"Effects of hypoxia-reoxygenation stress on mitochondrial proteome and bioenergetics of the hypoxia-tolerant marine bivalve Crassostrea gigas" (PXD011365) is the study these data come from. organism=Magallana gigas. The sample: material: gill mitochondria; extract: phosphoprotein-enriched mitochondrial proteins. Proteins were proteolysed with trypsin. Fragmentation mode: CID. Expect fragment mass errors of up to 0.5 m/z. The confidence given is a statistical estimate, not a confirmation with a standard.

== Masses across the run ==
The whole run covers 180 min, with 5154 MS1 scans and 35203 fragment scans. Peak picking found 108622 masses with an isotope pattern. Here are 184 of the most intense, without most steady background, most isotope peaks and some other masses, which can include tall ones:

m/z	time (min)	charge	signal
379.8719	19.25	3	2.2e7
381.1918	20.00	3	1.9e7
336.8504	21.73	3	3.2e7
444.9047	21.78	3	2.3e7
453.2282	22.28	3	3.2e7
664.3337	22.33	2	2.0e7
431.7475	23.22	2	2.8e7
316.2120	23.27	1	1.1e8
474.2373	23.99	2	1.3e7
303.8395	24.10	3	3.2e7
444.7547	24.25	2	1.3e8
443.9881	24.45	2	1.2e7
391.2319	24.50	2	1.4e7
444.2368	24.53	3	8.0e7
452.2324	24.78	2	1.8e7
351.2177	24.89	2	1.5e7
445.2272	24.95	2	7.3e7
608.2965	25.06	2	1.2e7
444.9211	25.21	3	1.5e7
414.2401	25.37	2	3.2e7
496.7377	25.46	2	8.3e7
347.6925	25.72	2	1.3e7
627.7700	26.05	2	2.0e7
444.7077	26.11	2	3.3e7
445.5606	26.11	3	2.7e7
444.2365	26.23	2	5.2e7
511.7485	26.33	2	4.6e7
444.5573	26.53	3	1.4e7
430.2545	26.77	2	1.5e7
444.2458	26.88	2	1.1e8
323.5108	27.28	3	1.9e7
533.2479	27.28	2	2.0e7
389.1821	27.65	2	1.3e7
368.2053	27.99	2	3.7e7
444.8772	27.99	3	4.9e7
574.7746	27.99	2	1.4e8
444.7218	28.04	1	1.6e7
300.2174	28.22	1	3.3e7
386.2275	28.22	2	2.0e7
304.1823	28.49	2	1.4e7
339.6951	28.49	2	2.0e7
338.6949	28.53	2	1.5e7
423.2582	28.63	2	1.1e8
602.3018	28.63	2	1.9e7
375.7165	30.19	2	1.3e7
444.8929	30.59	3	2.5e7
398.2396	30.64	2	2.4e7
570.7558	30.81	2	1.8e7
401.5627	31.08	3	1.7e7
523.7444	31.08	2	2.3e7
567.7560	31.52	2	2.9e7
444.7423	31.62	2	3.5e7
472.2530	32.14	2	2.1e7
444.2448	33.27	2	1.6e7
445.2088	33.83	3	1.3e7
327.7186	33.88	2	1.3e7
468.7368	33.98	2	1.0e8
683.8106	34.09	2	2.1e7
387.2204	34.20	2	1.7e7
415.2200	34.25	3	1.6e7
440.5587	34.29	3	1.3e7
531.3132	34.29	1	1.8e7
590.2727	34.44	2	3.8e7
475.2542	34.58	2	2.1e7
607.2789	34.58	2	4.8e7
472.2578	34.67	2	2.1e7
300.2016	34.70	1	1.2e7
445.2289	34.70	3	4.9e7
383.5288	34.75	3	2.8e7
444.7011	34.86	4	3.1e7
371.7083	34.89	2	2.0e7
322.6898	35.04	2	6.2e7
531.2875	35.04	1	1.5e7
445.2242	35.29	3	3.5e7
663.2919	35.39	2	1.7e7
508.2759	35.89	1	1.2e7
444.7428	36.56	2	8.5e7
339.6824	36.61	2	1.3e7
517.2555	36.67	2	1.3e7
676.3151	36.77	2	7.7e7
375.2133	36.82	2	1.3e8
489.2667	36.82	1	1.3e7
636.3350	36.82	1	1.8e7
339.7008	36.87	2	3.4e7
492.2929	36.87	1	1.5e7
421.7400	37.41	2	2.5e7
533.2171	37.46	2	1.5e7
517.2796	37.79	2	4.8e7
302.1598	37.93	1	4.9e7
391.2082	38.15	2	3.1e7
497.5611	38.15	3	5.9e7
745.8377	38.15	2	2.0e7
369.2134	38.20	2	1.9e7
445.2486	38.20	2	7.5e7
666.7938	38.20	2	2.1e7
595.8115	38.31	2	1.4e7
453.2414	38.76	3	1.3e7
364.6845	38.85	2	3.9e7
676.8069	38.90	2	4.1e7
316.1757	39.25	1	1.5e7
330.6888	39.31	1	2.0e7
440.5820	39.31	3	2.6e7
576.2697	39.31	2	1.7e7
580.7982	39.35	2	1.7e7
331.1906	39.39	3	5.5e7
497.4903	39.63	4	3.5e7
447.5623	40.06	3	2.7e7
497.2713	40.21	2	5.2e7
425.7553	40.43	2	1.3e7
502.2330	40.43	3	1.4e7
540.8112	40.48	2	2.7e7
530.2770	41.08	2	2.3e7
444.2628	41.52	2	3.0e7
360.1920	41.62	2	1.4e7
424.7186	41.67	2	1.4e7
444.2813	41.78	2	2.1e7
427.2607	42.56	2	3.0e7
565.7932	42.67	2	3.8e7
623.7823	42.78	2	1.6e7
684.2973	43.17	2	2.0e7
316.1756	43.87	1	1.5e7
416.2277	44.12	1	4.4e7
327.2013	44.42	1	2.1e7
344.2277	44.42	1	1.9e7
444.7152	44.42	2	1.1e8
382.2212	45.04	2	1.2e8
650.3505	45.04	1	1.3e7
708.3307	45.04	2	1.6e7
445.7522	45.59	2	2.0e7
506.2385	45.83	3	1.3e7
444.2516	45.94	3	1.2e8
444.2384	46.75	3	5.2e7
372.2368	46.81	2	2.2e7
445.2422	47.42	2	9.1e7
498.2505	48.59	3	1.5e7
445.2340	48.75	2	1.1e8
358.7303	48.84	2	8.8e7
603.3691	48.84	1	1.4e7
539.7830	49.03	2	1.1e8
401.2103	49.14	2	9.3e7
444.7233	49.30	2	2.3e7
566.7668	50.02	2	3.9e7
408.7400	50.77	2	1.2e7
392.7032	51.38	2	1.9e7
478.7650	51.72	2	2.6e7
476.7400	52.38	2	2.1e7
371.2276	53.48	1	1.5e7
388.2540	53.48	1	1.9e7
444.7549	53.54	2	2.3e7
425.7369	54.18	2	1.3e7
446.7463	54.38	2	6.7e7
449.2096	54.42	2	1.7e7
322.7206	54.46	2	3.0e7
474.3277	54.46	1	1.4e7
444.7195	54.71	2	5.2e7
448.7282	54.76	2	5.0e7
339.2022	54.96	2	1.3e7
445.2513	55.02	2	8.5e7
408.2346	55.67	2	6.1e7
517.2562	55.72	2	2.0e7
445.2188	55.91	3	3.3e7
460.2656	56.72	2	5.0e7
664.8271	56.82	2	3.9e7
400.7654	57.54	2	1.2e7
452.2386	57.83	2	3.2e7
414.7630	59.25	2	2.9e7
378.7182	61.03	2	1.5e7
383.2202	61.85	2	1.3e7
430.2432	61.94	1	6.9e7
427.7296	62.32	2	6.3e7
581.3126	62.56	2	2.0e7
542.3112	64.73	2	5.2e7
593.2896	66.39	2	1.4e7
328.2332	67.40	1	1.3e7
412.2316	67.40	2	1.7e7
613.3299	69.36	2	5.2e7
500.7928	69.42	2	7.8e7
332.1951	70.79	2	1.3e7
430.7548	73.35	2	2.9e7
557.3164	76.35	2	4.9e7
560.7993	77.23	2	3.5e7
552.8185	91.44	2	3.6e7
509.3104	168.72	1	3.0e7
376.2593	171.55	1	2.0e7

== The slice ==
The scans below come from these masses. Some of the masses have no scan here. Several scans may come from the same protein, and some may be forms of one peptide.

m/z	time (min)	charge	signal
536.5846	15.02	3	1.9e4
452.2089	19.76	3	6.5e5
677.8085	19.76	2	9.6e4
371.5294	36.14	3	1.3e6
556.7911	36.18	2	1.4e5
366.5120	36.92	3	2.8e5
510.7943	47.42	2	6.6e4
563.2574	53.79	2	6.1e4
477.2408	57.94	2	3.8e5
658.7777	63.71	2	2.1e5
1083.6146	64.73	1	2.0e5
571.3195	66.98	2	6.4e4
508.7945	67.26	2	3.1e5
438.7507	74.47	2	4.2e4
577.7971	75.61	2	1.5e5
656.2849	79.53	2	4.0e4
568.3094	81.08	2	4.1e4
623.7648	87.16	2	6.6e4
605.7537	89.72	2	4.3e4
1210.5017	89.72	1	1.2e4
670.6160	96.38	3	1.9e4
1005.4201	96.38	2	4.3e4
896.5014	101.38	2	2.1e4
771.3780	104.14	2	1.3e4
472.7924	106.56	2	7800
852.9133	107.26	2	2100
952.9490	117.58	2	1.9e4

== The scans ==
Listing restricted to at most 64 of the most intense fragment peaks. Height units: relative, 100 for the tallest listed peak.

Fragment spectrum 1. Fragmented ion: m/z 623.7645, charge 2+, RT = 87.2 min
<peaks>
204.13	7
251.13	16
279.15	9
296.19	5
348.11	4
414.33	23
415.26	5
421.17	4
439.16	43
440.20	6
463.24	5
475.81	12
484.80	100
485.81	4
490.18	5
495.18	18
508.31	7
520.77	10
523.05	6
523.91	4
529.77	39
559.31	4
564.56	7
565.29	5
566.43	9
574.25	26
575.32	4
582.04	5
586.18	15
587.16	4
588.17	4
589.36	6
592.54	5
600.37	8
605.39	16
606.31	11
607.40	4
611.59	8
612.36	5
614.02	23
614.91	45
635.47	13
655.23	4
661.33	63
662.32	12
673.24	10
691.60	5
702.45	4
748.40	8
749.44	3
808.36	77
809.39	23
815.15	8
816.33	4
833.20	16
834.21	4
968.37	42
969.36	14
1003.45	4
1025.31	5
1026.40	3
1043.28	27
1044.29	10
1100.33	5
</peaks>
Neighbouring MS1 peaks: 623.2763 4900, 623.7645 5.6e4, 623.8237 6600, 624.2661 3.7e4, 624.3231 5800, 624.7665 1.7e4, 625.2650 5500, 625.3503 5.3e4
Proposed peptides:
1. DYC[+57.0215]FSC[+57.0215]PLGK | 99%
Source protein: EGF-like domain-containing protein (A0A8W8JQE5, Magallana gigas)
Assignments: y2 at 204.13, a2 at 251.13, b2 at 279.15, y4 at 414.33, y4 iso1 at 415.26, b3-H2O at 421.17, b3 at 439.16, b3 iso1 at 440.20, y8-H2O²⁺ at 475.81, y8²⁺ at 484.80, y9²⁺ at 566.43, y5 at 574.25, y5 iso1 at 575.32, b4 at 586.18, b4 iso1 at 587.16, parent-H2O²⁺ at 614.91, b5-H2O at 655.23, y6 at 661.33, y6 iso1 at 662.32, b5 at 673.24, y7 at 808.36, y7 iso1 at 809.39, b6-H2O at 815.15, b6-H2O iso1 at 816.33, b6 at 833.20, b6 iso1 at 834.21, y8 at 968.37, y8 iso1 at 969.36, b8-H2O at 1025.31, b8-H2O iso1 at 1026.40, b8 at 1043.28, b8 iso1 at 1044.29, b9 at 1100.33

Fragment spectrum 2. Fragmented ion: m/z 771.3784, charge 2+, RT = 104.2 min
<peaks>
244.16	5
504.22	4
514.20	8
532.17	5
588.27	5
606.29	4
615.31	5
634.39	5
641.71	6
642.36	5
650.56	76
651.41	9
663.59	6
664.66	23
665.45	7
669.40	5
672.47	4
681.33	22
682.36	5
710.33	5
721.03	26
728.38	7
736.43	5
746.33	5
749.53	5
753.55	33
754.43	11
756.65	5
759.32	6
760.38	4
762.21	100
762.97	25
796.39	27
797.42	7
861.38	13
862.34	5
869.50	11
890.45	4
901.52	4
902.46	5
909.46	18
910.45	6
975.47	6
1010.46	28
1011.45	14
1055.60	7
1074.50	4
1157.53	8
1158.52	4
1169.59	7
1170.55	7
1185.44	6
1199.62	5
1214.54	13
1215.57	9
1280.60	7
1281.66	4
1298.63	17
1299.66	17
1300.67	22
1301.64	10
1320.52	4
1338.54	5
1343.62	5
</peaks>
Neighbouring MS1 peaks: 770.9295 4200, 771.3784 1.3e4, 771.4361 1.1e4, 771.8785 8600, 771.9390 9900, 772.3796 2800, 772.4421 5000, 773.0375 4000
Proposed peptides:
1. TPEGFTLDGSSFVGK | 99%
Source protein: EGF-like domain-containing protein (A0A8W8JQE5, Magallana gigas)
Assignments: a5 at 504.22, b5-H2O at 514.20, b5 at 532.17, y6-H2O at 606.29, b6-H2O at 615.31, y13²⁺ at 672.47, y7 at 681.33, y7 iso1 at 682.36, y14²⁺ at 721.03, b7-H2O at 728.38, b7 at 746.33, parent-H2O²⁺ at 762.21, y8 at 796.39, y8 iso1 at 797.42, b8 at 861.38, b8 iso1 at 862.34, a9 at 890.45, y9 at 909.46, y9 iso1 at 910.45, y10 at 1010.46, y10 iso1 at 1011.45, b11-H2O at 1074.50, y11 at 1157.53, y11 iso1 at 1158.52, y12 at 1214.54, y12 iso1 at 1215.57, b13-H2O at 1320.52, b13 at 1338.54, y13 at 1343.62

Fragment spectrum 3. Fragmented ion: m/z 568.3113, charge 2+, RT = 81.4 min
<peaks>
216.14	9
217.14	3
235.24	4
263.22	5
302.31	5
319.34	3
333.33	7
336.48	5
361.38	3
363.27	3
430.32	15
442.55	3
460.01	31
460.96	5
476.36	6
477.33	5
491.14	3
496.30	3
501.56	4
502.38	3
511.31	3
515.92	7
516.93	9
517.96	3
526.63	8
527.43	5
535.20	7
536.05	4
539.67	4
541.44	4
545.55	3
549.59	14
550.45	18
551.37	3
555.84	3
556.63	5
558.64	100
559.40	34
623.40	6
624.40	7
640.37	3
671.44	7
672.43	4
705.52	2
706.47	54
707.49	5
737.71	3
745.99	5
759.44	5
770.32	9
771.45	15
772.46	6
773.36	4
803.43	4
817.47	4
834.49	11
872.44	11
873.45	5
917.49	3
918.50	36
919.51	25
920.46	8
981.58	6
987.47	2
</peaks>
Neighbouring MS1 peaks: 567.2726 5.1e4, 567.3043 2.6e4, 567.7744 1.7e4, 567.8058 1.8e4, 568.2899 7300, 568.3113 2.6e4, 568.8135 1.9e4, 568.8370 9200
Proposed peptides:
1. GPFQPLYSVK | 99%
Source protein: PX domain-containing protein (A0A8W8LBF9, Magallana gigas)
Assignments: b3 at 302.31, y3 at 333.33, b4 at 430.32, y4 at 496.30, b6-NH3 at 623.40, b6 at 640.37, y6 at 706.47, y6 iso1 at 707.49, b7 at 803.43, y7-NH3 at 817.47, y7 at 834.49, b8-H2O at 872.44, y8 at 981.58

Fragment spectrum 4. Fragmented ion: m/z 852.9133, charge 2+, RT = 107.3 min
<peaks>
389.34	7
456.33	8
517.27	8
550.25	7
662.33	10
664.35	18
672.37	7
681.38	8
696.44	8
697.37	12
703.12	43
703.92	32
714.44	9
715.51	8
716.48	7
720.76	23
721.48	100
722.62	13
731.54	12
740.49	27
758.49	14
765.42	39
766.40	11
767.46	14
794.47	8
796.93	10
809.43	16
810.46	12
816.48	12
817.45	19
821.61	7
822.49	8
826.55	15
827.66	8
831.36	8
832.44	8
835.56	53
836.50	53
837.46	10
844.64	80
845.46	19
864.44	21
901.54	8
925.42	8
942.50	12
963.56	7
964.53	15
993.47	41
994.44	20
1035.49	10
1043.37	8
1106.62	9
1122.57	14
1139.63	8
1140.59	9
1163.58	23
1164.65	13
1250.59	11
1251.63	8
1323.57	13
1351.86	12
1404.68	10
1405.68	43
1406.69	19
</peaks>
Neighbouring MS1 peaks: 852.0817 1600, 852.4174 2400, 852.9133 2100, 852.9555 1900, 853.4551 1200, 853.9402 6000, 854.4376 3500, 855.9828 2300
Proposed peptides: not identified

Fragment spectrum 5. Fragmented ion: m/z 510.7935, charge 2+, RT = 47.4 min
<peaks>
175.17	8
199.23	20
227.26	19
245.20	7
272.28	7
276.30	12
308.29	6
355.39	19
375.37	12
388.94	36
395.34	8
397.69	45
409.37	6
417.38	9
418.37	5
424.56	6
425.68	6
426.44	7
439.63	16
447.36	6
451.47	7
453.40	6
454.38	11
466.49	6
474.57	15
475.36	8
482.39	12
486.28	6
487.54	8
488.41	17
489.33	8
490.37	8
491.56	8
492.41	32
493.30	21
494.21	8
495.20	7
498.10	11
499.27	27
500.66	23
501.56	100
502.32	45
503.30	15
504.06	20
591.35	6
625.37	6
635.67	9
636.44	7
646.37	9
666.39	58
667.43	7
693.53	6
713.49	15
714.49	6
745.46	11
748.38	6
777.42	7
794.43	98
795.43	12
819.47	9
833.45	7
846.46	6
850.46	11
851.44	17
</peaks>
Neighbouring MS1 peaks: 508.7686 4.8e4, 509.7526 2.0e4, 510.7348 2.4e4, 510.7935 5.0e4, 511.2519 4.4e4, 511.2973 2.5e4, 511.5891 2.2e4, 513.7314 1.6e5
Proposed peptides:
1. LIQYQVTR | 99%
Source protein: Uncharacterized protein (CGI_10014955, K1QBI4, Magallana gigas)
Assignments: y1 at 175.17, a2 at 199.23, b2 at 227.26, y2 at 276.30, b3 at 355.39, y3 at 375.37, y6-H2O²⁺ at 388.94, y6²⁺ at 397.69, y7²⁺ at 454.38, y4-NH3 at 486.28, parent-H2O²⁺ at 501.56, b5 at 646.37, y5 at 666.39, y5 iso1 at 667.43, b6 at 745.46, y6-NH3 at 777.42, y6 at 794.43, y6 iso1 at 795.43, b7 at 846.46

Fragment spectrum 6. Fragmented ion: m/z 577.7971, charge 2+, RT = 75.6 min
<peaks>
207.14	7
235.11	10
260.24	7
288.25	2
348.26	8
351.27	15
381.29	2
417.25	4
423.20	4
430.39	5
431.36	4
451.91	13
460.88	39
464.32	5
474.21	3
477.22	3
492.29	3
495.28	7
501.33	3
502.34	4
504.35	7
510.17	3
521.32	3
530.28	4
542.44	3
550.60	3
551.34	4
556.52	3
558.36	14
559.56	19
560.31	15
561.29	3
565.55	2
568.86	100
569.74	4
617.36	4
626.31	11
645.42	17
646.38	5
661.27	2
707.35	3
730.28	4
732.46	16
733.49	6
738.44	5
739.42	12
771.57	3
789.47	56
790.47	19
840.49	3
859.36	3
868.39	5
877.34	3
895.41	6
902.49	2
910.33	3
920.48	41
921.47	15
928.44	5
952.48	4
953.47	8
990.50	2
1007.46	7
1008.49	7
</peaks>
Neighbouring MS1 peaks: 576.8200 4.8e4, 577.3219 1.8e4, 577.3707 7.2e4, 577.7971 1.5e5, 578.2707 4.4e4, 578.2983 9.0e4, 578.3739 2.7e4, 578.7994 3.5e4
Proposed peptides:
1. FSMGSSGAGILK | 99%
Source protein: Acyl-CoA dehydrogenase family member 9, mitochondrial (A0A8W8LL99, Magallana gigas)
Assignments: a2 at 207.14, b2 at 235.11, y2 at 260.24, b3-H2O at 348.26, b4 at 423.20, y4 at 430.39, y10-H2O²⁺ at 451.91, y10²⁺ at 460.88, b5-H2O at 492.29, y5 at 501.33, b5 at 510.17, y6 at 558.36, parent-H2O²⁺ at 568.86, a7 at 626.31, y7 at 645.42, y7 iso1 at 646.38, b8-H2O at 707.35, y8 at 732.46, y8 iso1 at 733.49, y9 at 789.47, y9 iso1 at 790.47, b10-H2O at 877.34, b10 at 895.41, y10-H2O at 902.49, y10 at 920.48, y10 iso1 at 921.47, y11 at 1007.46, b11 at 1008.49

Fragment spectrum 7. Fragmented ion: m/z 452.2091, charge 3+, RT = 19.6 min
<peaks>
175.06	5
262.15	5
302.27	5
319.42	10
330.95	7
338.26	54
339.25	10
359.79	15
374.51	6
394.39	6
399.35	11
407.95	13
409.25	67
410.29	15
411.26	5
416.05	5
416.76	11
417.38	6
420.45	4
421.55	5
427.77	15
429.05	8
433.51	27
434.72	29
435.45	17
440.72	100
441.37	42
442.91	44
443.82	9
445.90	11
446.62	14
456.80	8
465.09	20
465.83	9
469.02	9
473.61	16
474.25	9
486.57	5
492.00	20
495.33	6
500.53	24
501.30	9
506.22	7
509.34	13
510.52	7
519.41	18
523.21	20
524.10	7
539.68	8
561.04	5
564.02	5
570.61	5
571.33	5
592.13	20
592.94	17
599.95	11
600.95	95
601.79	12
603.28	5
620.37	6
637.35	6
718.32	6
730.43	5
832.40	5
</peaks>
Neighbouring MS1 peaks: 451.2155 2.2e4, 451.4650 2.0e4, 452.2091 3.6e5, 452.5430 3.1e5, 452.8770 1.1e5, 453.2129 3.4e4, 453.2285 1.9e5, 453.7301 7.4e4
Proposed peptides:
1. GPYREDNNAYR | 99%
Source protein: EGF-like domain-containing protein (A0A8W8JQE5, Magallana gigas)
Assignments: y1 at 175.06, b5²⁺ at 302.27, y5²⁺ at 319.42, y2 at 338.26, b6²⁺ at 359.79, y3 at 409.25, y3 iso1 at 410.29, b7²⁺ at 416.76, y10³⁺ at 433.51, y7²⁺ at 441.37, parent-H2O³⁺ at 446.62, b8²⁺ at 473.61, b4 at 474.25, y4-NH3 at 506.22, b9²⁺ at 509.34, y8²⁺ at 519.41, y4 at 523.21, y4 iso1 at 524.10, y9²⁺ at 600.95, b5 at 603.28, y5 at 637.35, b6 at 718.32, b7 at 832.40

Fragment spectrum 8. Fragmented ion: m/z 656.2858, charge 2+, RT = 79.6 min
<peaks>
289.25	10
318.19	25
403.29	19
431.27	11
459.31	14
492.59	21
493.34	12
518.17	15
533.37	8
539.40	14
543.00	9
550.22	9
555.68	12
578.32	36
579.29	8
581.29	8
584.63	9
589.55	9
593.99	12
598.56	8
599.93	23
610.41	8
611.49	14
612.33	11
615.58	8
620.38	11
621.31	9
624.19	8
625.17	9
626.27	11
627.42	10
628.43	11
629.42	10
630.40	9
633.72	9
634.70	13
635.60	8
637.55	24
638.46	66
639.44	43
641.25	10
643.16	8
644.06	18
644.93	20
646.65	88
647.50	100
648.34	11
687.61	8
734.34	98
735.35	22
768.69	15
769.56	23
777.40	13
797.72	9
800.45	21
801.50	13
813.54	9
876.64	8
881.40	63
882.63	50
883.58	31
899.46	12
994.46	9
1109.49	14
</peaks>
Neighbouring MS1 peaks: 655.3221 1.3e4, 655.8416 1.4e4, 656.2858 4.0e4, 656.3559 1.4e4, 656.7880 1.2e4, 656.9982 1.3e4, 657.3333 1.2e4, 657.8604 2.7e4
Proposed peptides:
1. MADLFSENDNR | 99%
Source protein: Ras-specific guanine nucleotide-releasing factor RalGPS1 (CGI_10005051, K1PWZ8, Magallana gigas)
Assignments: y2 at 289.25, b3 at 318.19, a4 at 403.29, b4 at 431.27, y4 at 518.17, b5 at 578.32, b5 iso1 at 579.29, parent-H2O²⁺ at 647.50, y6 at 734.34, y6 iso1 at 735.35, y7 at 881.40, y8 at 994.46, y9 at 1109.49

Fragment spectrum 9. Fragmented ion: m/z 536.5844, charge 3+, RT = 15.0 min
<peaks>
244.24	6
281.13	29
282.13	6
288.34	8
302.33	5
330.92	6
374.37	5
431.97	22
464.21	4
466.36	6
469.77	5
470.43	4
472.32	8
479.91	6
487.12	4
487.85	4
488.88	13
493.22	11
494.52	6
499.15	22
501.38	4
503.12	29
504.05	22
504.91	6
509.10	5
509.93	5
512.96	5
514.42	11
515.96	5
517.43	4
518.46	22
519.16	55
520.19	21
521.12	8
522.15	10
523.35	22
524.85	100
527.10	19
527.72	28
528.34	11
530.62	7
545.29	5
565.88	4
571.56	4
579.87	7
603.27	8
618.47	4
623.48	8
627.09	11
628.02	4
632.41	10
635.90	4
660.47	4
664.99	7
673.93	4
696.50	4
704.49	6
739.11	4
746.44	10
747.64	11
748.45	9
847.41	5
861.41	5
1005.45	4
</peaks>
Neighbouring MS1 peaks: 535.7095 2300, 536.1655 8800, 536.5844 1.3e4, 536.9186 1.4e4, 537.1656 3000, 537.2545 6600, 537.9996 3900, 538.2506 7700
Proposed peptides:
1. [+42.0106]-ASHQHGSDNSISTPK | 99%
Source protein: Non-lysosomal glucosylceramidase (A0A8W8HNY4, Magallana gigas)
Assignments: y2 at 244.24, b9²⁺ at 488.88, y14³⁺ at 499.15, y10²⁺ at 503.12, b10-H2O²⁺ at 523.35, y5 at 545.29, b5 at 603.27, y6 or b12²⁺ at 632.41, y12²⁺ at 635.90, b6 at 660.47, y13²⁺ at 704.49, y7 at 746.44, y14²⁺ or b7 at 747.64, y8 at 861.41, y10 at 1005.45

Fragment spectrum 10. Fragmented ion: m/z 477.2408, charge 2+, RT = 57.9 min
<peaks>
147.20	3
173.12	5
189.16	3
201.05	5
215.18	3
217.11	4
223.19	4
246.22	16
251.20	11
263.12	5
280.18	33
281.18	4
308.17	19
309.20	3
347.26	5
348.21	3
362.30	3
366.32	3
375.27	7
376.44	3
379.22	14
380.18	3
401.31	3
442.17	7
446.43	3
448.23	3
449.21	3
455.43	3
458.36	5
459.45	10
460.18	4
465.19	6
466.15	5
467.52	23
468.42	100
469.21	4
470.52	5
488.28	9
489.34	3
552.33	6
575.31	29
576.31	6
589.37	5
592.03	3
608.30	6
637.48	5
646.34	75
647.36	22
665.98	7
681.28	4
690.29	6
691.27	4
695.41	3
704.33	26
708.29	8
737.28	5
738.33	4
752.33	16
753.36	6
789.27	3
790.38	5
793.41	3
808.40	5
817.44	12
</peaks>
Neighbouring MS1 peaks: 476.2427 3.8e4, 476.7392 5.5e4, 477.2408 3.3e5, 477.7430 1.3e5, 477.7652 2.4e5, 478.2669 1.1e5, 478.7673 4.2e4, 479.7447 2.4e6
Proposed peptides:
1. C[+57.0215]FASIEVK | 99%
Source protein: EGF-like domain-containing protein (A0A8W8JQE5, Magallana gigas)
Assignments: y1 at 147.20, y2 at 246.22, a2 at 280.18, b2 at 308.17, y3 at 375.27, b3 at 379.22, b3 iso1 at 380.18, b4-H2O at 448.23, parent-H2O²⁺ at 468.42, y4 at 488.28, y4 iso1 at 489.34, y5 at 575.31, y5 iso1 at 576.31, y6 at 646.34, y6 iso1 at 647.36, b6-H2O at 690.29, b6 at 708.29, y7 at 793.41

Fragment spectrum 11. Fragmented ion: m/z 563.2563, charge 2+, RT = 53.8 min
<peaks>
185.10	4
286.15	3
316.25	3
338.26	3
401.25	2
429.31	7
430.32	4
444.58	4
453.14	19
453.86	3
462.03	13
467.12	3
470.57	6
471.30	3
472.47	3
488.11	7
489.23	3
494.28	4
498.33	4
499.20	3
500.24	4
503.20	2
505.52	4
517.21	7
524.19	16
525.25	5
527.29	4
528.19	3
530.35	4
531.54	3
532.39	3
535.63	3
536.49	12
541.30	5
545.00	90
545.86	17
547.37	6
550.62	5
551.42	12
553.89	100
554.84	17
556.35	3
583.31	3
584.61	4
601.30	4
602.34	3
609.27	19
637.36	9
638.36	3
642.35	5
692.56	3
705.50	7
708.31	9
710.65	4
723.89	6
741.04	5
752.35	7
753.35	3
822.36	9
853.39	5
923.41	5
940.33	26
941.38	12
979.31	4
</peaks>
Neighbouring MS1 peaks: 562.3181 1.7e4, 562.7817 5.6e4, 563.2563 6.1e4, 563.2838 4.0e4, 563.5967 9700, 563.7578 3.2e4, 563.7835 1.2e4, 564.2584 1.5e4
Proposed peptides:
1. DSTNVDEAFK | 99%
Source protein: small monomeric GTPase (CGI_10016812, K1R044, Magallana gigas)
Assignments: b2-H2O at 185.10, b3-H2O at 286.15, y8-H2O²⁺ at 453.14, y8²⁺ at 462.03, y4 at 494.28, b5-NH3 at 500.24, b5 at 517.21, parent-H2O²⁺ at 553.89, y5 at 609.27, y6 at 708.31, y7 at 822.36, y8 at 923.41, b9 at 979.31

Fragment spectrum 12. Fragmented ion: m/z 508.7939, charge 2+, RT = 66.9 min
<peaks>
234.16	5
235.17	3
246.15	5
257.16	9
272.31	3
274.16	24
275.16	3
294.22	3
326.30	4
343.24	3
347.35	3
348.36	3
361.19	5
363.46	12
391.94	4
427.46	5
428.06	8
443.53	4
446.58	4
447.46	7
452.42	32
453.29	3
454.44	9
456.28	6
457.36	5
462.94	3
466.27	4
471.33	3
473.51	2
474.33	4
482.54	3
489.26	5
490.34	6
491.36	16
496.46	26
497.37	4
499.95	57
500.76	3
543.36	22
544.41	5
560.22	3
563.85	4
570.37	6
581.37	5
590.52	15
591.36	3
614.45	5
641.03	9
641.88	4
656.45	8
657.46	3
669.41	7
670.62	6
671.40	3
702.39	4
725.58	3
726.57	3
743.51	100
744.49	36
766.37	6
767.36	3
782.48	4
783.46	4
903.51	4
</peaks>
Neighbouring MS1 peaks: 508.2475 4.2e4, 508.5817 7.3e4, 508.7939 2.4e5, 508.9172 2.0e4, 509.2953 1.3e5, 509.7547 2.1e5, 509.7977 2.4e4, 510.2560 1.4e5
Proposed peptides:
1. LC[+57.0215]SLPVISK | 99%
Source protein: EGF-like domain-containing protein (A0A8W8JQE5, Magallana gigas)
Assignments: y2 at 234.16, a2 at 246.15, b2-NH3 at 257.16, b2 at 274.16, b3-H2O at 343.24, y3 at 347.35, b3 at 361.19, y7-H2O²⁺ at 363.46, y8²⁺ at 452.42, b4-H2O at 456.28, b4 at 474.33, parent-H2O²⁺ at 499.95, y5 at 543.36, y5 iso1 at 544.41, y6 at 656.45, y6 iso1 at 657.46, y7-H2O at 725.58, y7 at 743.51, y7 iso1 at 744.49, b7 at 783.46, y8 at 903.51

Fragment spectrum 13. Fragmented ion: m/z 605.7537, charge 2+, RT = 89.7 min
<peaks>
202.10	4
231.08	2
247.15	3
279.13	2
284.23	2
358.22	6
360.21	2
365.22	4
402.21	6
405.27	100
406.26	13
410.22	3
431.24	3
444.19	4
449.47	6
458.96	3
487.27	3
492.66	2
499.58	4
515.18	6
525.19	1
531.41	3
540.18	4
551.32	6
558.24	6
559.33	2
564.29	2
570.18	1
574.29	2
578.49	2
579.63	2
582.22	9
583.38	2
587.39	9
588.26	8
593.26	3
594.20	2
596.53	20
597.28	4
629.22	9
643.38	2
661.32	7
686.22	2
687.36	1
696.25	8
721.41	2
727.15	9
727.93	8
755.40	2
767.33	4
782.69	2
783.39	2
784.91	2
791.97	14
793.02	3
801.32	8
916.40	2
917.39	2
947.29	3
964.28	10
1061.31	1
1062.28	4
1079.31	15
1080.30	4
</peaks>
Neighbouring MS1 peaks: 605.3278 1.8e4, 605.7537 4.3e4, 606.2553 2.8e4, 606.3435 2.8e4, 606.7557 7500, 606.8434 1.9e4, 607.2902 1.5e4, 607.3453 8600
Proposed peptides:
1. WQEANGDYDL | 99%
Source protein: EGF-like domain-containing protein (A0A8W8JQE5, Magallana gigas)
Assignments: y2 at 247.15, y3 at 410.22, b3 at 444.19, a4 at 487.27, b4 at 515.18, y4 at 525.19, y5 at 582.22, y5 iso1 at 583.38, parent-H2O²⁺ at 596.53, b5 at 629.22, b6 at 686.22, y6 at 696.25, y7 at 767.33, b7-H2O at 783.39, b7 at 801.32, b8-NH3 at 947.29, b8 at 964.28, b9-NH3 at 1062.28, b9 at 1079.31, b9 iso1 at 1080.30

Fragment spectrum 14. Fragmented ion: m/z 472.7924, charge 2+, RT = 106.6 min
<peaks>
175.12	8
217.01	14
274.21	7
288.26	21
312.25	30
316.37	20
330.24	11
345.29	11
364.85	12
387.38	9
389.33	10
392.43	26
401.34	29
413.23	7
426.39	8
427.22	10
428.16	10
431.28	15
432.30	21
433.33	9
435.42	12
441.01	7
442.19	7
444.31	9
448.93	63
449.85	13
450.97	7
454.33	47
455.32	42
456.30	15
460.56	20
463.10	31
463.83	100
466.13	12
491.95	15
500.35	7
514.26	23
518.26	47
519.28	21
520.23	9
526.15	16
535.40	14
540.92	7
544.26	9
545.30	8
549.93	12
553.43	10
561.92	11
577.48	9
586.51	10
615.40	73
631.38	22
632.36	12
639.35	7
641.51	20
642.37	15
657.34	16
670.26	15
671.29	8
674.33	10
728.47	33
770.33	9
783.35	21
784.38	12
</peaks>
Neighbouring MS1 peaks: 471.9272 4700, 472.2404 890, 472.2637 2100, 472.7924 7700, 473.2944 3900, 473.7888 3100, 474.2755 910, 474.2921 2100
Proposed peptides:
1. DTITLLLR | 99%
Source protein: PX domain-containing protein (A0A8W8LBF9, Magallana gigas)
Assignments: y1 at 175.12, b2 at 217.01, y2 at 288.26, b3-H2O at 312.25, b3 at 330.24, y6²⁺ at 364.85, y3 at 401.34, b4-H2O at 413.23, b4 at 431.28, parent-H2O²⁺ at 463.83, y4 at 514.26, b5 at 544.26, y5 at 615.40, b6-H2O at 639.35, b6 at 657.34, y6 at 728.47, b7 at 770.33

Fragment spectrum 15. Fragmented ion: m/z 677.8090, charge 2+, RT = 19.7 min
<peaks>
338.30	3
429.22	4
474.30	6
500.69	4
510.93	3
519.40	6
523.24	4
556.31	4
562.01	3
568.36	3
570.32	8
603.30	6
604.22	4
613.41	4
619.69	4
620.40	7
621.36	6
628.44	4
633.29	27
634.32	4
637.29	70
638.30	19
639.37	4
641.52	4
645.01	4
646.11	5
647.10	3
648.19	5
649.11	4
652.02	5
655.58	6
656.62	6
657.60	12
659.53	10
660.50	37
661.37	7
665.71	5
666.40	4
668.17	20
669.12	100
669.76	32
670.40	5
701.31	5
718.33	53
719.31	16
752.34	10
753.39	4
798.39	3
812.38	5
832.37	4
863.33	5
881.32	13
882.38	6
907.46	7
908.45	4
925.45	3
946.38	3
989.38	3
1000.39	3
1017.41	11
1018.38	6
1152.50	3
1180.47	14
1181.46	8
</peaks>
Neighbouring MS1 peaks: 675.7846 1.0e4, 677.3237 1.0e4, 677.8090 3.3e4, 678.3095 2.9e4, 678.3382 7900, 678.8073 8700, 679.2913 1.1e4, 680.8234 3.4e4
The same neutral mass as scan 7, in a different charge state and at about the same time. Shared peaks include scan 7's b4, b5, b6, b7, y2, y4 and y5.
Proposed peptides:
1. GPYREDNNAYR | 99%
Source protein: EGF-like domain-containing protein (A0A8W8JQE5, Magallana gigas)
Assignments: y2 at 338.30, b4 at 474.30, y4 at 523.24, b5 at 603.30, y5 at 637.29, y5 iso1 at 638.30, parent-H2O²⁺ at 669.12, parent-NH3²⁺ at 669.76, b6-NH3 at 701.31, b6 at 718.33, b6 iso1 at 719.31, y6 at 752.34, y6 iso1 at 753.39, b7 at 832.37, y7-H2O at 863.33, y7 at 881.32, y7 iso1 at 882.38, b8 at 946.38, a9 at 989.38, b9-NH3 at 1000.39, b9 at 1017.41, b9 iso1 at 1018.38, a10 at 1152.50, b10 at 1180.47, b10 iso1 at 1181.46

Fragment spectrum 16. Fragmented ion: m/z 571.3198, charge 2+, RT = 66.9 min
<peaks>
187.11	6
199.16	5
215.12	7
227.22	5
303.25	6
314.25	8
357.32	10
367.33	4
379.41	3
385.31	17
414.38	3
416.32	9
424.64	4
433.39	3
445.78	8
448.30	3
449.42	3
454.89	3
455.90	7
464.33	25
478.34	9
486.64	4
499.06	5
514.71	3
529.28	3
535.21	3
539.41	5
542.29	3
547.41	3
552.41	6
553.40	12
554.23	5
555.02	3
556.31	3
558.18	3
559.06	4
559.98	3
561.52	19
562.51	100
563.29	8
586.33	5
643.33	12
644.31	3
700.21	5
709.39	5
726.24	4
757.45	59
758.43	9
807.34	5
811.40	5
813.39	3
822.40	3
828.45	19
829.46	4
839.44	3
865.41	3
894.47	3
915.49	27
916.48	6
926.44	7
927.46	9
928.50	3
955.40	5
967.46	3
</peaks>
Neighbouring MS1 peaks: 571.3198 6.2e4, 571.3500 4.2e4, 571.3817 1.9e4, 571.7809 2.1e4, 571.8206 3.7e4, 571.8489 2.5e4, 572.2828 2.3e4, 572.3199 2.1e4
Proposed peptides:
1. DVVANGGLLQR | 99%
Source protein: Very long-chain specific acyl-CoA dehydrogenase, mitochondrial (A0A8W8IL55, Magallana gigas)
Assignments: a2 at 187.11, b2 at 215.12, y2 at 303.25, b3 at 314.25, a4 at 357.32, b4-H2O at 367.33, b4 at 385.31, y3 at 416.32, y9²⁺ at 464.33, y4 at 529.28, b6 at 556.31, parent-H2O²⁺ at 562.51, y5 at 586.33, y6 at 643.33, y6 iso1 at 644.31, b8-NH3 at 709.39, y7 at 757.45, y7 iso1 at 758.43, b9-NH3 at 822.40, y8 at 828.45, y8 iso1 at 829.46, b9 at 839.44, y9 at 927.46, y9 iso1 at 928.50, b10 at 967.46

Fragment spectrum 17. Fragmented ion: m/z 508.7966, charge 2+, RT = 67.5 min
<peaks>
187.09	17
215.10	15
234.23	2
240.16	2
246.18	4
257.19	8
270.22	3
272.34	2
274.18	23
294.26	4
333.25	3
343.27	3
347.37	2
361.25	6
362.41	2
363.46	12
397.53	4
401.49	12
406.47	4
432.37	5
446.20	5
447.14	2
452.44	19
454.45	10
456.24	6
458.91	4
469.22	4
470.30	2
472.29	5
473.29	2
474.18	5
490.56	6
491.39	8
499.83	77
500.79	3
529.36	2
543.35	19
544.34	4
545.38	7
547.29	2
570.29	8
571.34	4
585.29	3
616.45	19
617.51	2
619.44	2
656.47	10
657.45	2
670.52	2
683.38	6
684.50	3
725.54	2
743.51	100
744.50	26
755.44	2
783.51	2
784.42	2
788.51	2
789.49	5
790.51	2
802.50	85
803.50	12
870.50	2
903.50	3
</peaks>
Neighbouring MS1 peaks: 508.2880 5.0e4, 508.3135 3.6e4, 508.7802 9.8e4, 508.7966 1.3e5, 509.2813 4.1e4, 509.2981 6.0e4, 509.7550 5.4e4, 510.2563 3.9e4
Same precursor as scan 12. Recurring here: scan 12's b4, b7, y2, y5, y6, y7, y8 and y8²⁺.
Proposed peptides:
1. LC[+57.0215]SLPVISK | 90%
Source protein: EGF-like domain-containing protein (A0A8W8JQE5, Magallana gigas)
Assignments: y2 at 234.23, a2 at 246.18, y5²⁺ at 272.34, b2 at 274.18, a3 at 333.25, b3-H2O at 343.27, b3 at 361.25, b3 iso1 at 362.41, y7-H2O²⁺ at 363.46, y8²⁺ at 452.44, b4-H2O at 456.24, b4 at 474.18, parent-H2O²⁺ at 499.83, y5 at 543.35, y5 iso1 at 544.34, b5 at 571.34, y6 at 656.47, y6 iso1 at 657.45, y7-H2O at 725.54, y7 at 743.51, y7 iso1 at 744.50, b7 at 783.51, b8 at 870.50, y8 at 903.50

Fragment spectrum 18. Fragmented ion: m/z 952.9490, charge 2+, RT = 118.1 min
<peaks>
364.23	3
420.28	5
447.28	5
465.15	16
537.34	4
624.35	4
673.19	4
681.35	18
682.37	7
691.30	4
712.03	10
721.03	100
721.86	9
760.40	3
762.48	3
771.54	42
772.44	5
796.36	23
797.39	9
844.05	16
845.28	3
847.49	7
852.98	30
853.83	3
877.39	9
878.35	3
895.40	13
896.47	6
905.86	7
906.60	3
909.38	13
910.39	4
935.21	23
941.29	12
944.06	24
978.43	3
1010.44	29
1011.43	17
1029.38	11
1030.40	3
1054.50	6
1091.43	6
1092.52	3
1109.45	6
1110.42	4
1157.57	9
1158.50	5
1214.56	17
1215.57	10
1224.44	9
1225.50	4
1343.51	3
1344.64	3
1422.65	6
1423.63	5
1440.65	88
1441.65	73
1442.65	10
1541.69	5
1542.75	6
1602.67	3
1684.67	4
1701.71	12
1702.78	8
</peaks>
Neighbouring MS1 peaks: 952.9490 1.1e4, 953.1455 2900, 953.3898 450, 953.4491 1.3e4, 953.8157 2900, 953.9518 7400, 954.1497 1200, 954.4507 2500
Compared with scan 2, this peptide measures about 363.14 Da heavier. Shared peaks include scan 2's y7, y8, y9, y10, y11, y12, y13 and y14²⁺. Shifted by that mass: that scan's b5 to 895.40 (b8 here), b7 to 1109.45 (b10 here), b8 to 1224.44 (b11 here), b13 to 1701.71 (b16 here).
Proposed peptides:
1. AEYTPEGFTLDGSSFVGK | 99%
Source protein: EGF-like domain-containing protein (A0A8W8JQE5, Magallana gigas)
Assignments: b3 at 364.23, b4-H2O at 447.28, b4 at 465.15, y5 at 537.34, y6 at 624.35, b6-H2O at 673.19, y7 at 681.35, y7 iso1 at 682.37, b6 at 691.30, y14-H2O²⁺ at 712.03, y14²⁺ at 721.03, y15²⁺ at 771.54, y8 at 796.36, y8 iso1 at 797.39, y16-H2O²⁺ at 844.05, y16²⁺ at 852.98, b8-H2O at 877.39, b8 at 895.40, b8 iso1 at 896.47, y9 at 909.38, y9 iso1 at 910.39, parent-H2O²⁺ at 944.06, b9-H2O at 978.43, y10 at 1010.44, y10 iso1 at 1011.43, b10-H2O at 1091.43, b10-H2O iso1 at 1092.52, b10 at 1109.45, b10 iso1 at 1110.42, y11 at 1157.57, y11 iso1 at 1158.50, y12 at 1214.56, y12 iso1 at 1215.57, b11 at 1224.44, b11 iso1 at 1225.50, y13 at 1343.51, y14-H2O at 1422.65, y14 at 1440.65, y14 iso1 at 1441.65, y15 at 1541.69, y15 iso1 at 1542.75, b15 at 1602.67, b16-NH3 at 1684.67, b16 at 1701.71, b16 iso1 at 1702.78

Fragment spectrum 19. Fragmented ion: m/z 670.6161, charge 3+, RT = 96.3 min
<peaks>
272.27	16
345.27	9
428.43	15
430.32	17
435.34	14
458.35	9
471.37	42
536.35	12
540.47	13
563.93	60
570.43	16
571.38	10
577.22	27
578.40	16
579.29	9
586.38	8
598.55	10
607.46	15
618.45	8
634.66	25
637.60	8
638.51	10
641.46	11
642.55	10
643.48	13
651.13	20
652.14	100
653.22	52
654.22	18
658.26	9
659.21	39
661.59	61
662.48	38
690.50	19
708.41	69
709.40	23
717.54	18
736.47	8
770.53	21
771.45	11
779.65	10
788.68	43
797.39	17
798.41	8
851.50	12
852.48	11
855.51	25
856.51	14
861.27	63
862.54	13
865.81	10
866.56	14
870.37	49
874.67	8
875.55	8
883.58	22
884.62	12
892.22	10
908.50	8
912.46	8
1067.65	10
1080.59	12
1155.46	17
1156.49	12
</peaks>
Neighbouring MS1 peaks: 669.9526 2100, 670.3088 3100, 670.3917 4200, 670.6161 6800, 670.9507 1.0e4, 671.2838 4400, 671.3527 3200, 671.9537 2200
Proposed peptides:
1. M[+15.9949]NPAFGYDDQFGDTYPR | 99%
Source protein: EGF-like domain-containing protein (A0A8W8JQE5, Magallana gigas)
Assignments: y2 at 272.27, y7²⁺ at 428.43, b4 at 430.32, y3 at 435.34, y4 at 536.35, b5 at 577.22, y10²⁺ at 607.46, b11²⁺ at 652.14, y6 at 708.41, y6 iso1 at 709.40, y12²⁺ at 717.54, b14²⁺ at 788.68, b7 at 797.39, b7 iso1 at 798.41, y7 at 855.51, y7 iso1 at 856.51, b15-H2O²⁺ at 861.27, b8 at 912.46, b10 at 1155.46, b10 iso1 at 1156.49

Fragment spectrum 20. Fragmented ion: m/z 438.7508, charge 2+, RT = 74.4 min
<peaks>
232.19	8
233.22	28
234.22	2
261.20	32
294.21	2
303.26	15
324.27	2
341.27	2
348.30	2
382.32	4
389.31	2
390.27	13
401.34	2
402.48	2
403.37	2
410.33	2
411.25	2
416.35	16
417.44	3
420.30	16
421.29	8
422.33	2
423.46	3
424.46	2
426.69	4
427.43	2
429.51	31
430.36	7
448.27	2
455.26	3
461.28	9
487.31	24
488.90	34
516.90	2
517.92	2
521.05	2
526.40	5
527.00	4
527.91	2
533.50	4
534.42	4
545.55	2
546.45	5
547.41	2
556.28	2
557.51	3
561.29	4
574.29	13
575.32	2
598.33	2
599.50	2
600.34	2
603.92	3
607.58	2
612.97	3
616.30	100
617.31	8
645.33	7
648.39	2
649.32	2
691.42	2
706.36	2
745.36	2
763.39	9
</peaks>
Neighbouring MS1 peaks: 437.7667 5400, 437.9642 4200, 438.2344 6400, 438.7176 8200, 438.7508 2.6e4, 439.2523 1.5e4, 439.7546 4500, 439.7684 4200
Proposed peptides:
1. IFEALAGR | 99%
Source protein: Ubiquitin-like domain-containing protein (CGI_10005871, K1PW64, Magallana gigas)
Assignments: y2 at 232.19, a2 at 233.22, b2 at 261.20, y3 at 303.26, b3 at 390.27, y4 at 416.35, y4 iso1 at 417.44, parent-H2O²⁺ at 429.51, b4 at 461.28, y5 at 487.31, b5 at 574.29, b5 iso1 at 575.32, y6-H2O at 598.33, y6 at 616.30, y6 iso1 at 617.31, b6 at 645.33, y7 at 763.39

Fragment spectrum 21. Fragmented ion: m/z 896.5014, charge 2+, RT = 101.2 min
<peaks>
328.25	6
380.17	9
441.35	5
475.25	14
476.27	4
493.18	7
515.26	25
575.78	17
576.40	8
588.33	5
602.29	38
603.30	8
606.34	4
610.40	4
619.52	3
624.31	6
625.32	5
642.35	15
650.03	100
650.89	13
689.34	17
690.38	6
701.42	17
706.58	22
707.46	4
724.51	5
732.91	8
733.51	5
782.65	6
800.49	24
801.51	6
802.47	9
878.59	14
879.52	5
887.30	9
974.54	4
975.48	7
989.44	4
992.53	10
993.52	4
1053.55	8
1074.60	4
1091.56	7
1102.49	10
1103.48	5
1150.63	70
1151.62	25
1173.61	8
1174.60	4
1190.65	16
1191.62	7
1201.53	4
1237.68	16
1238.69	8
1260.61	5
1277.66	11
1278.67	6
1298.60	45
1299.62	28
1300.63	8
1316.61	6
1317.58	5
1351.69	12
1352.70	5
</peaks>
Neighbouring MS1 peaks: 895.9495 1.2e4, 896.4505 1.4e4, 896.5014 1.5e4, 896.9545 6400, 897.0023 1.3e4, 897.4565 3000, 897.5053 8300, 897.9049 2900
Proposed peptides:
1. DLVINSPPGVVVSPGSVR | 99%
Source protein: DnaJ-like protein subfamily A member 2 (A0A8W8KJ98, Magallana gigas)
Assignments: b3 at 328.25, y5 at 515.26, y12²⁺ at 575.78, y6 at 602.29, y6 iso1 at 603.30, y13²⁺ at 619.52, b6-H2O at 624.31, b6 at 642.35, y7 at 701.42, y15²⁺ at 732.91, y8 at 800.49, y8 iso1 at 801.51, parent-H2O²⁺ at 887.30, b10-H2O at 974.54, b10-NH3 at 975.48, b10 at 992.53, b10 iso1 at 993.52, y11 at 1053.55, b11-NH3 at 1074.60, b11 at 1091.56, y12 at 1150.63, y12 iso1 at 1151.62, b12-NH3 at 1173.61, b12-NH3 iso1 at 1174.60, b12 at 1190.65, b12 iso1 at 1191.62, y13 at 1237.68, y13 iso1 at 1238.69, b13-NH3 at 1260.61, b13 at 1277.66, b13 iso1 at 1278.67, y14 at 1351.69, y14 iso1 at 1352.70

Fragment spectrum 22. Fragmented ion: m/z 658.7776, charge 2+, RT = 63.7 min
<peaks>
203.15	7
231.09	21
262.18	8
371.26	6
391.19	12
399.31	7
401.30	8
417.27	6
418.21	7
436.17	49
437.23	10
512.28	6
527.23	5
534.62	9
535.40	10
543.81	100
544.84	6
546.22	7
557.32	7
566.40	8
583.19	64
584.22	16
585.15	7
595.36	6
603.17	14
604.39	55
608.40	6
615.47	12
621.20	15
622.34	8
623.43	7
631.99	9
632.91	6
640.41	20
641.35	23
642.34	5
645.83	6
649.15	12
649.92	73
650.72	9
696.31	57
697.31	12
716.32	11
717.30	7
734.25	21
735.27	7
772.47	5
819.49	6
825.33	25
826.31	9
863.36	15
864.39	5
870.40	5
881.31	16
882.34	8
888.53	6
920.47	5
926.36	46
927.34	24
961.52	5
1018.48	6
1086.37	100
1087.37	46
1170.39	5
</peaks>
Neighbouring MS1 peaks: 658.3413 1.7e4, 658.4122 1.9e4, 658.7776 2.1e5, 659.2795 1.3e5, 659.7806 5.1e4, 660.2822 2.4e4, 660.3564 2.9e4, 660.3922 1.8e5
Proposed peptides:
1. TEC[+57.0215]TELFC[+71.0371]DK | 90%
Source protein: EGF-like domain-containing protein (A0A8W8JQE5, Magallana gigas)
Assignments: a2 at 203.15, b2 at 231.09, y2 at 262.18, b3 at 391.19, y3-H2O at 418.21, y3 at 436.17, y3 iso1 at 437.23, y8²⁺ at 543.81, y4 at 583.19, y4 iso1 at 584.22, b5-H2O at 603.17, y9²⁺ at 608.40, b5 at 621.20, b5 iso1 at 622.34, parent-H2O²⁺ at 649.92, y5 at 696.31, y5 iso1 at 697.31, b6-H2O at 716.32, b6 at 734.25, b6 iso1 at 735.27, y6 at 825.33, y6 iso1 at 826.31, b7-H2O at 863.36, b7-H2O iso1 at 864.39, b7 at 881.31, b7 iso1 at 882.34, y7 at 926.36, y7 iso1 at 927.34, y8 at 1086.37, y8 iso1 at 1087.37, b9 at 1170.39

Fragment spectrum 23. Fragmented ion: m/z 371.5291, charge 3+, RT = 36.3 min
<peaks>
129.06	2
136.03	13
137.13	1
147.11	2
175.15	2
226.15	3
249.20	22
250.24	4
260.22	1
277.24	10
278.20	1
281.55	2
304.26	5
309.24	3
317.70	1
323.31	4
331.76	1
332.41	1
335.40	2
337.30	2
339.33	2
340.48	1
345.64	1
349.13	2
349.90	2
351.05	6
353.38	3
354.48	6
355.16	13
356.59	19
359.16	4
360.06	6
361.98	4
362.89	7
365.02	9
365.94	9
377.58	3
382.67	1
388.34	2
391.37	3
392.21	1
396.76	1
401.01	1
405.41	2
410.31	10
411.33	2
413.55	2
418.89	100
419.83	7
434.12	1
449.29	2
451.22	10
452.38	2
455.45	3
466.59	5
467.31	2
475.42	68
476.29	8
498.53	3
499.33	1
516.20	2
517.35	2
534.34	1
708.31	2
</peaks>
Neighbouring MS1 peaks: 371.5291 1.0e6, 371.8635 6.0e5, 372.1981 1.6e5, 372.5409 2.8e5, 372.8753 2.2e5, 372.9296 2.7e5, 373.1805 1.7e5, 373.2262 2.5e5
Proposed peptides:
1. YLKTMATER | 98%
Source protein: DNA excision repair protein ERCC-1 (CGI_10010498, K1PHM6, Magallana gigas)
Assignments: Imm-Y at 136.03, a2 at 249.20, b2 at 277.24, y6²⁺ or b6²⁺ at 355.16, y7²⁺ at 418.89, y8²⁺ at 475.42

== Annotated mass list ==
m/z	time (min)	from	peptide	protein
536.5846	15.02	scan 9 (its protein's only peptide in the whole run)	[+42.0106]-ASHQHGSDNSISTPK	Non-lysosomal glucosylceramidase (A0A8W8HNY4) (rests on one peptide)
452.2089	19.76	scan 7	GPYREDNNAYR	EGF-like domain-containing protein (A0A8W8JQE5)
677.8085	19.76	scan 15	GPYREDNNAYR	EGF-like domain-containing protein (A0A8W8JQE5)
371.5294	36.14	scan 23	YLKTMATER	DNA excision repair protein ERCC-1 (K1PHM6)
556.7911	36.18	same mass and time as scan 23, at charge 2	YLKTMATER	DNA excision repair protein ERCC-1 (K1PHM6)
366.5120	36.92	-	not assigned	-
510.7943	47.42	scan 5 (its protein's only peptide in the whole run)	LIQYQVTR	Uncharacterized protein (K1QBI4) (rests on one peptide)
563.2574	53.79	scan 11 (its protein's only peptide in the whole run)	DSTNVDEAFK	small monomeric GTPase (K1R044) (rests on one peptide)
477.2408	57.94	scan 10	C[+57.0215]FASIEVK	EGF-like domain-containing protein (A0A8W8JQE5)
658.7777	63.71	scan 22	TEC[+57.0215]TELFC[+71.0371]DK	EGF-like domain-containing protein (A0A8W8JQE5)
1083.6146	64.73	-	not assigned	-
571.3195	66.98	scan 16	DVVANGGLLQR	Very long-chain specific acyl-CoA dehydrogenase, mitochondrial (A0A8W8IL55)
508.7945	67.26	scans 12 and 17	LC[+57.0215]SLPVISK	EGF-like domain-containing protein (A0A8W8JQE5)
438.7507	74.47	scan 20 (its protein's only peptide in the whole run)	IFEALAGR	Ubiquitin-like domain-containing protein (K1PW64) (rests on one peptide)
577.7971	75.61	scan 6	FSMGSSGAGILK	Acyl-CoA dehydrogenase family member 9, mitochondrial (A0A8W8LL99)
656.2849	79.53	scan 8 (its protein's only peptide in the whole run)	MADLFSENDNR	Ras-specific guanine nucleotide-releasing factor RalGPS1 (K1PWZ8) (rests on one peptide)
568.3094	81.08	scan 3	GPFQPLYSVK	PX domain-containing protein (A0A8W8LBF9)
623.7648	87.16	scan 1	DYC[+57.0215]FSC[+57.0215]PLGK	EGF-like domain-containing protein (A0A8W8JQE5)
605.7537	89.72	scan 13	WQEANGDYDL	EGF-like domain-containing protein (A0A8W8JQE5)
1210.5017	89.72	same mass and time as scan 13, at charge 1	WQEANGDYDL	EGF-like domain-containing protein (A0A8W8JQE5)
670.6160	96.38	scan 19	M[+15.9949]NPAFGYDDQFGDTYPR	EGF-like domain-containing protein (A0A8W8JQE5)
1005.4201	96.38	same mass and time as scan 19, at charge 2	M[+15.9949]NPAFGYDDQFGDTYPR	EGF-like domain-containing protein (A0A8W8JQE5)
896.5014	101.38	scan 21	DLVINSPPGVVVSPGSVR	DnaJ-like protein subfamily A member 2 (A0A8W8KJ98)
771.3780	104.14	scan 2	TPEGFTLDGSSFVGK	EGF-like domain-containing protein (A0A8W8JQE5)
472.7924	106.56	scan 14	DTITLLLR	PX domain-containing protein (A0A8W8LBF9)
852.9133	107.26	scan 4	not assigned	-
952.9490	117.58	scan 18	AEYTPEGFTLDGSSFVGK	EGF-like domain-containing protein (A0A8W8JQE5)

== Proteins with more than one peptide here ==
- Scans 1, 2, 7, 10, 12, 13, 15, 17, 18, 19 and 22: 9 peptides of EGF-like domain-containing protein (A0A8W8JQE5, Magallana gigas). These scans cover residues 151-160, 548-557, 941-957, 1013-1030 and 1224-1261 of its 1261 residues.
- Scans 3 and 14: 2 peptides of PX domain-containing protein (A0A8W8LBF9, Magallana gigas). These scans cover residues 45-54 and 359-366 of its 382 residues.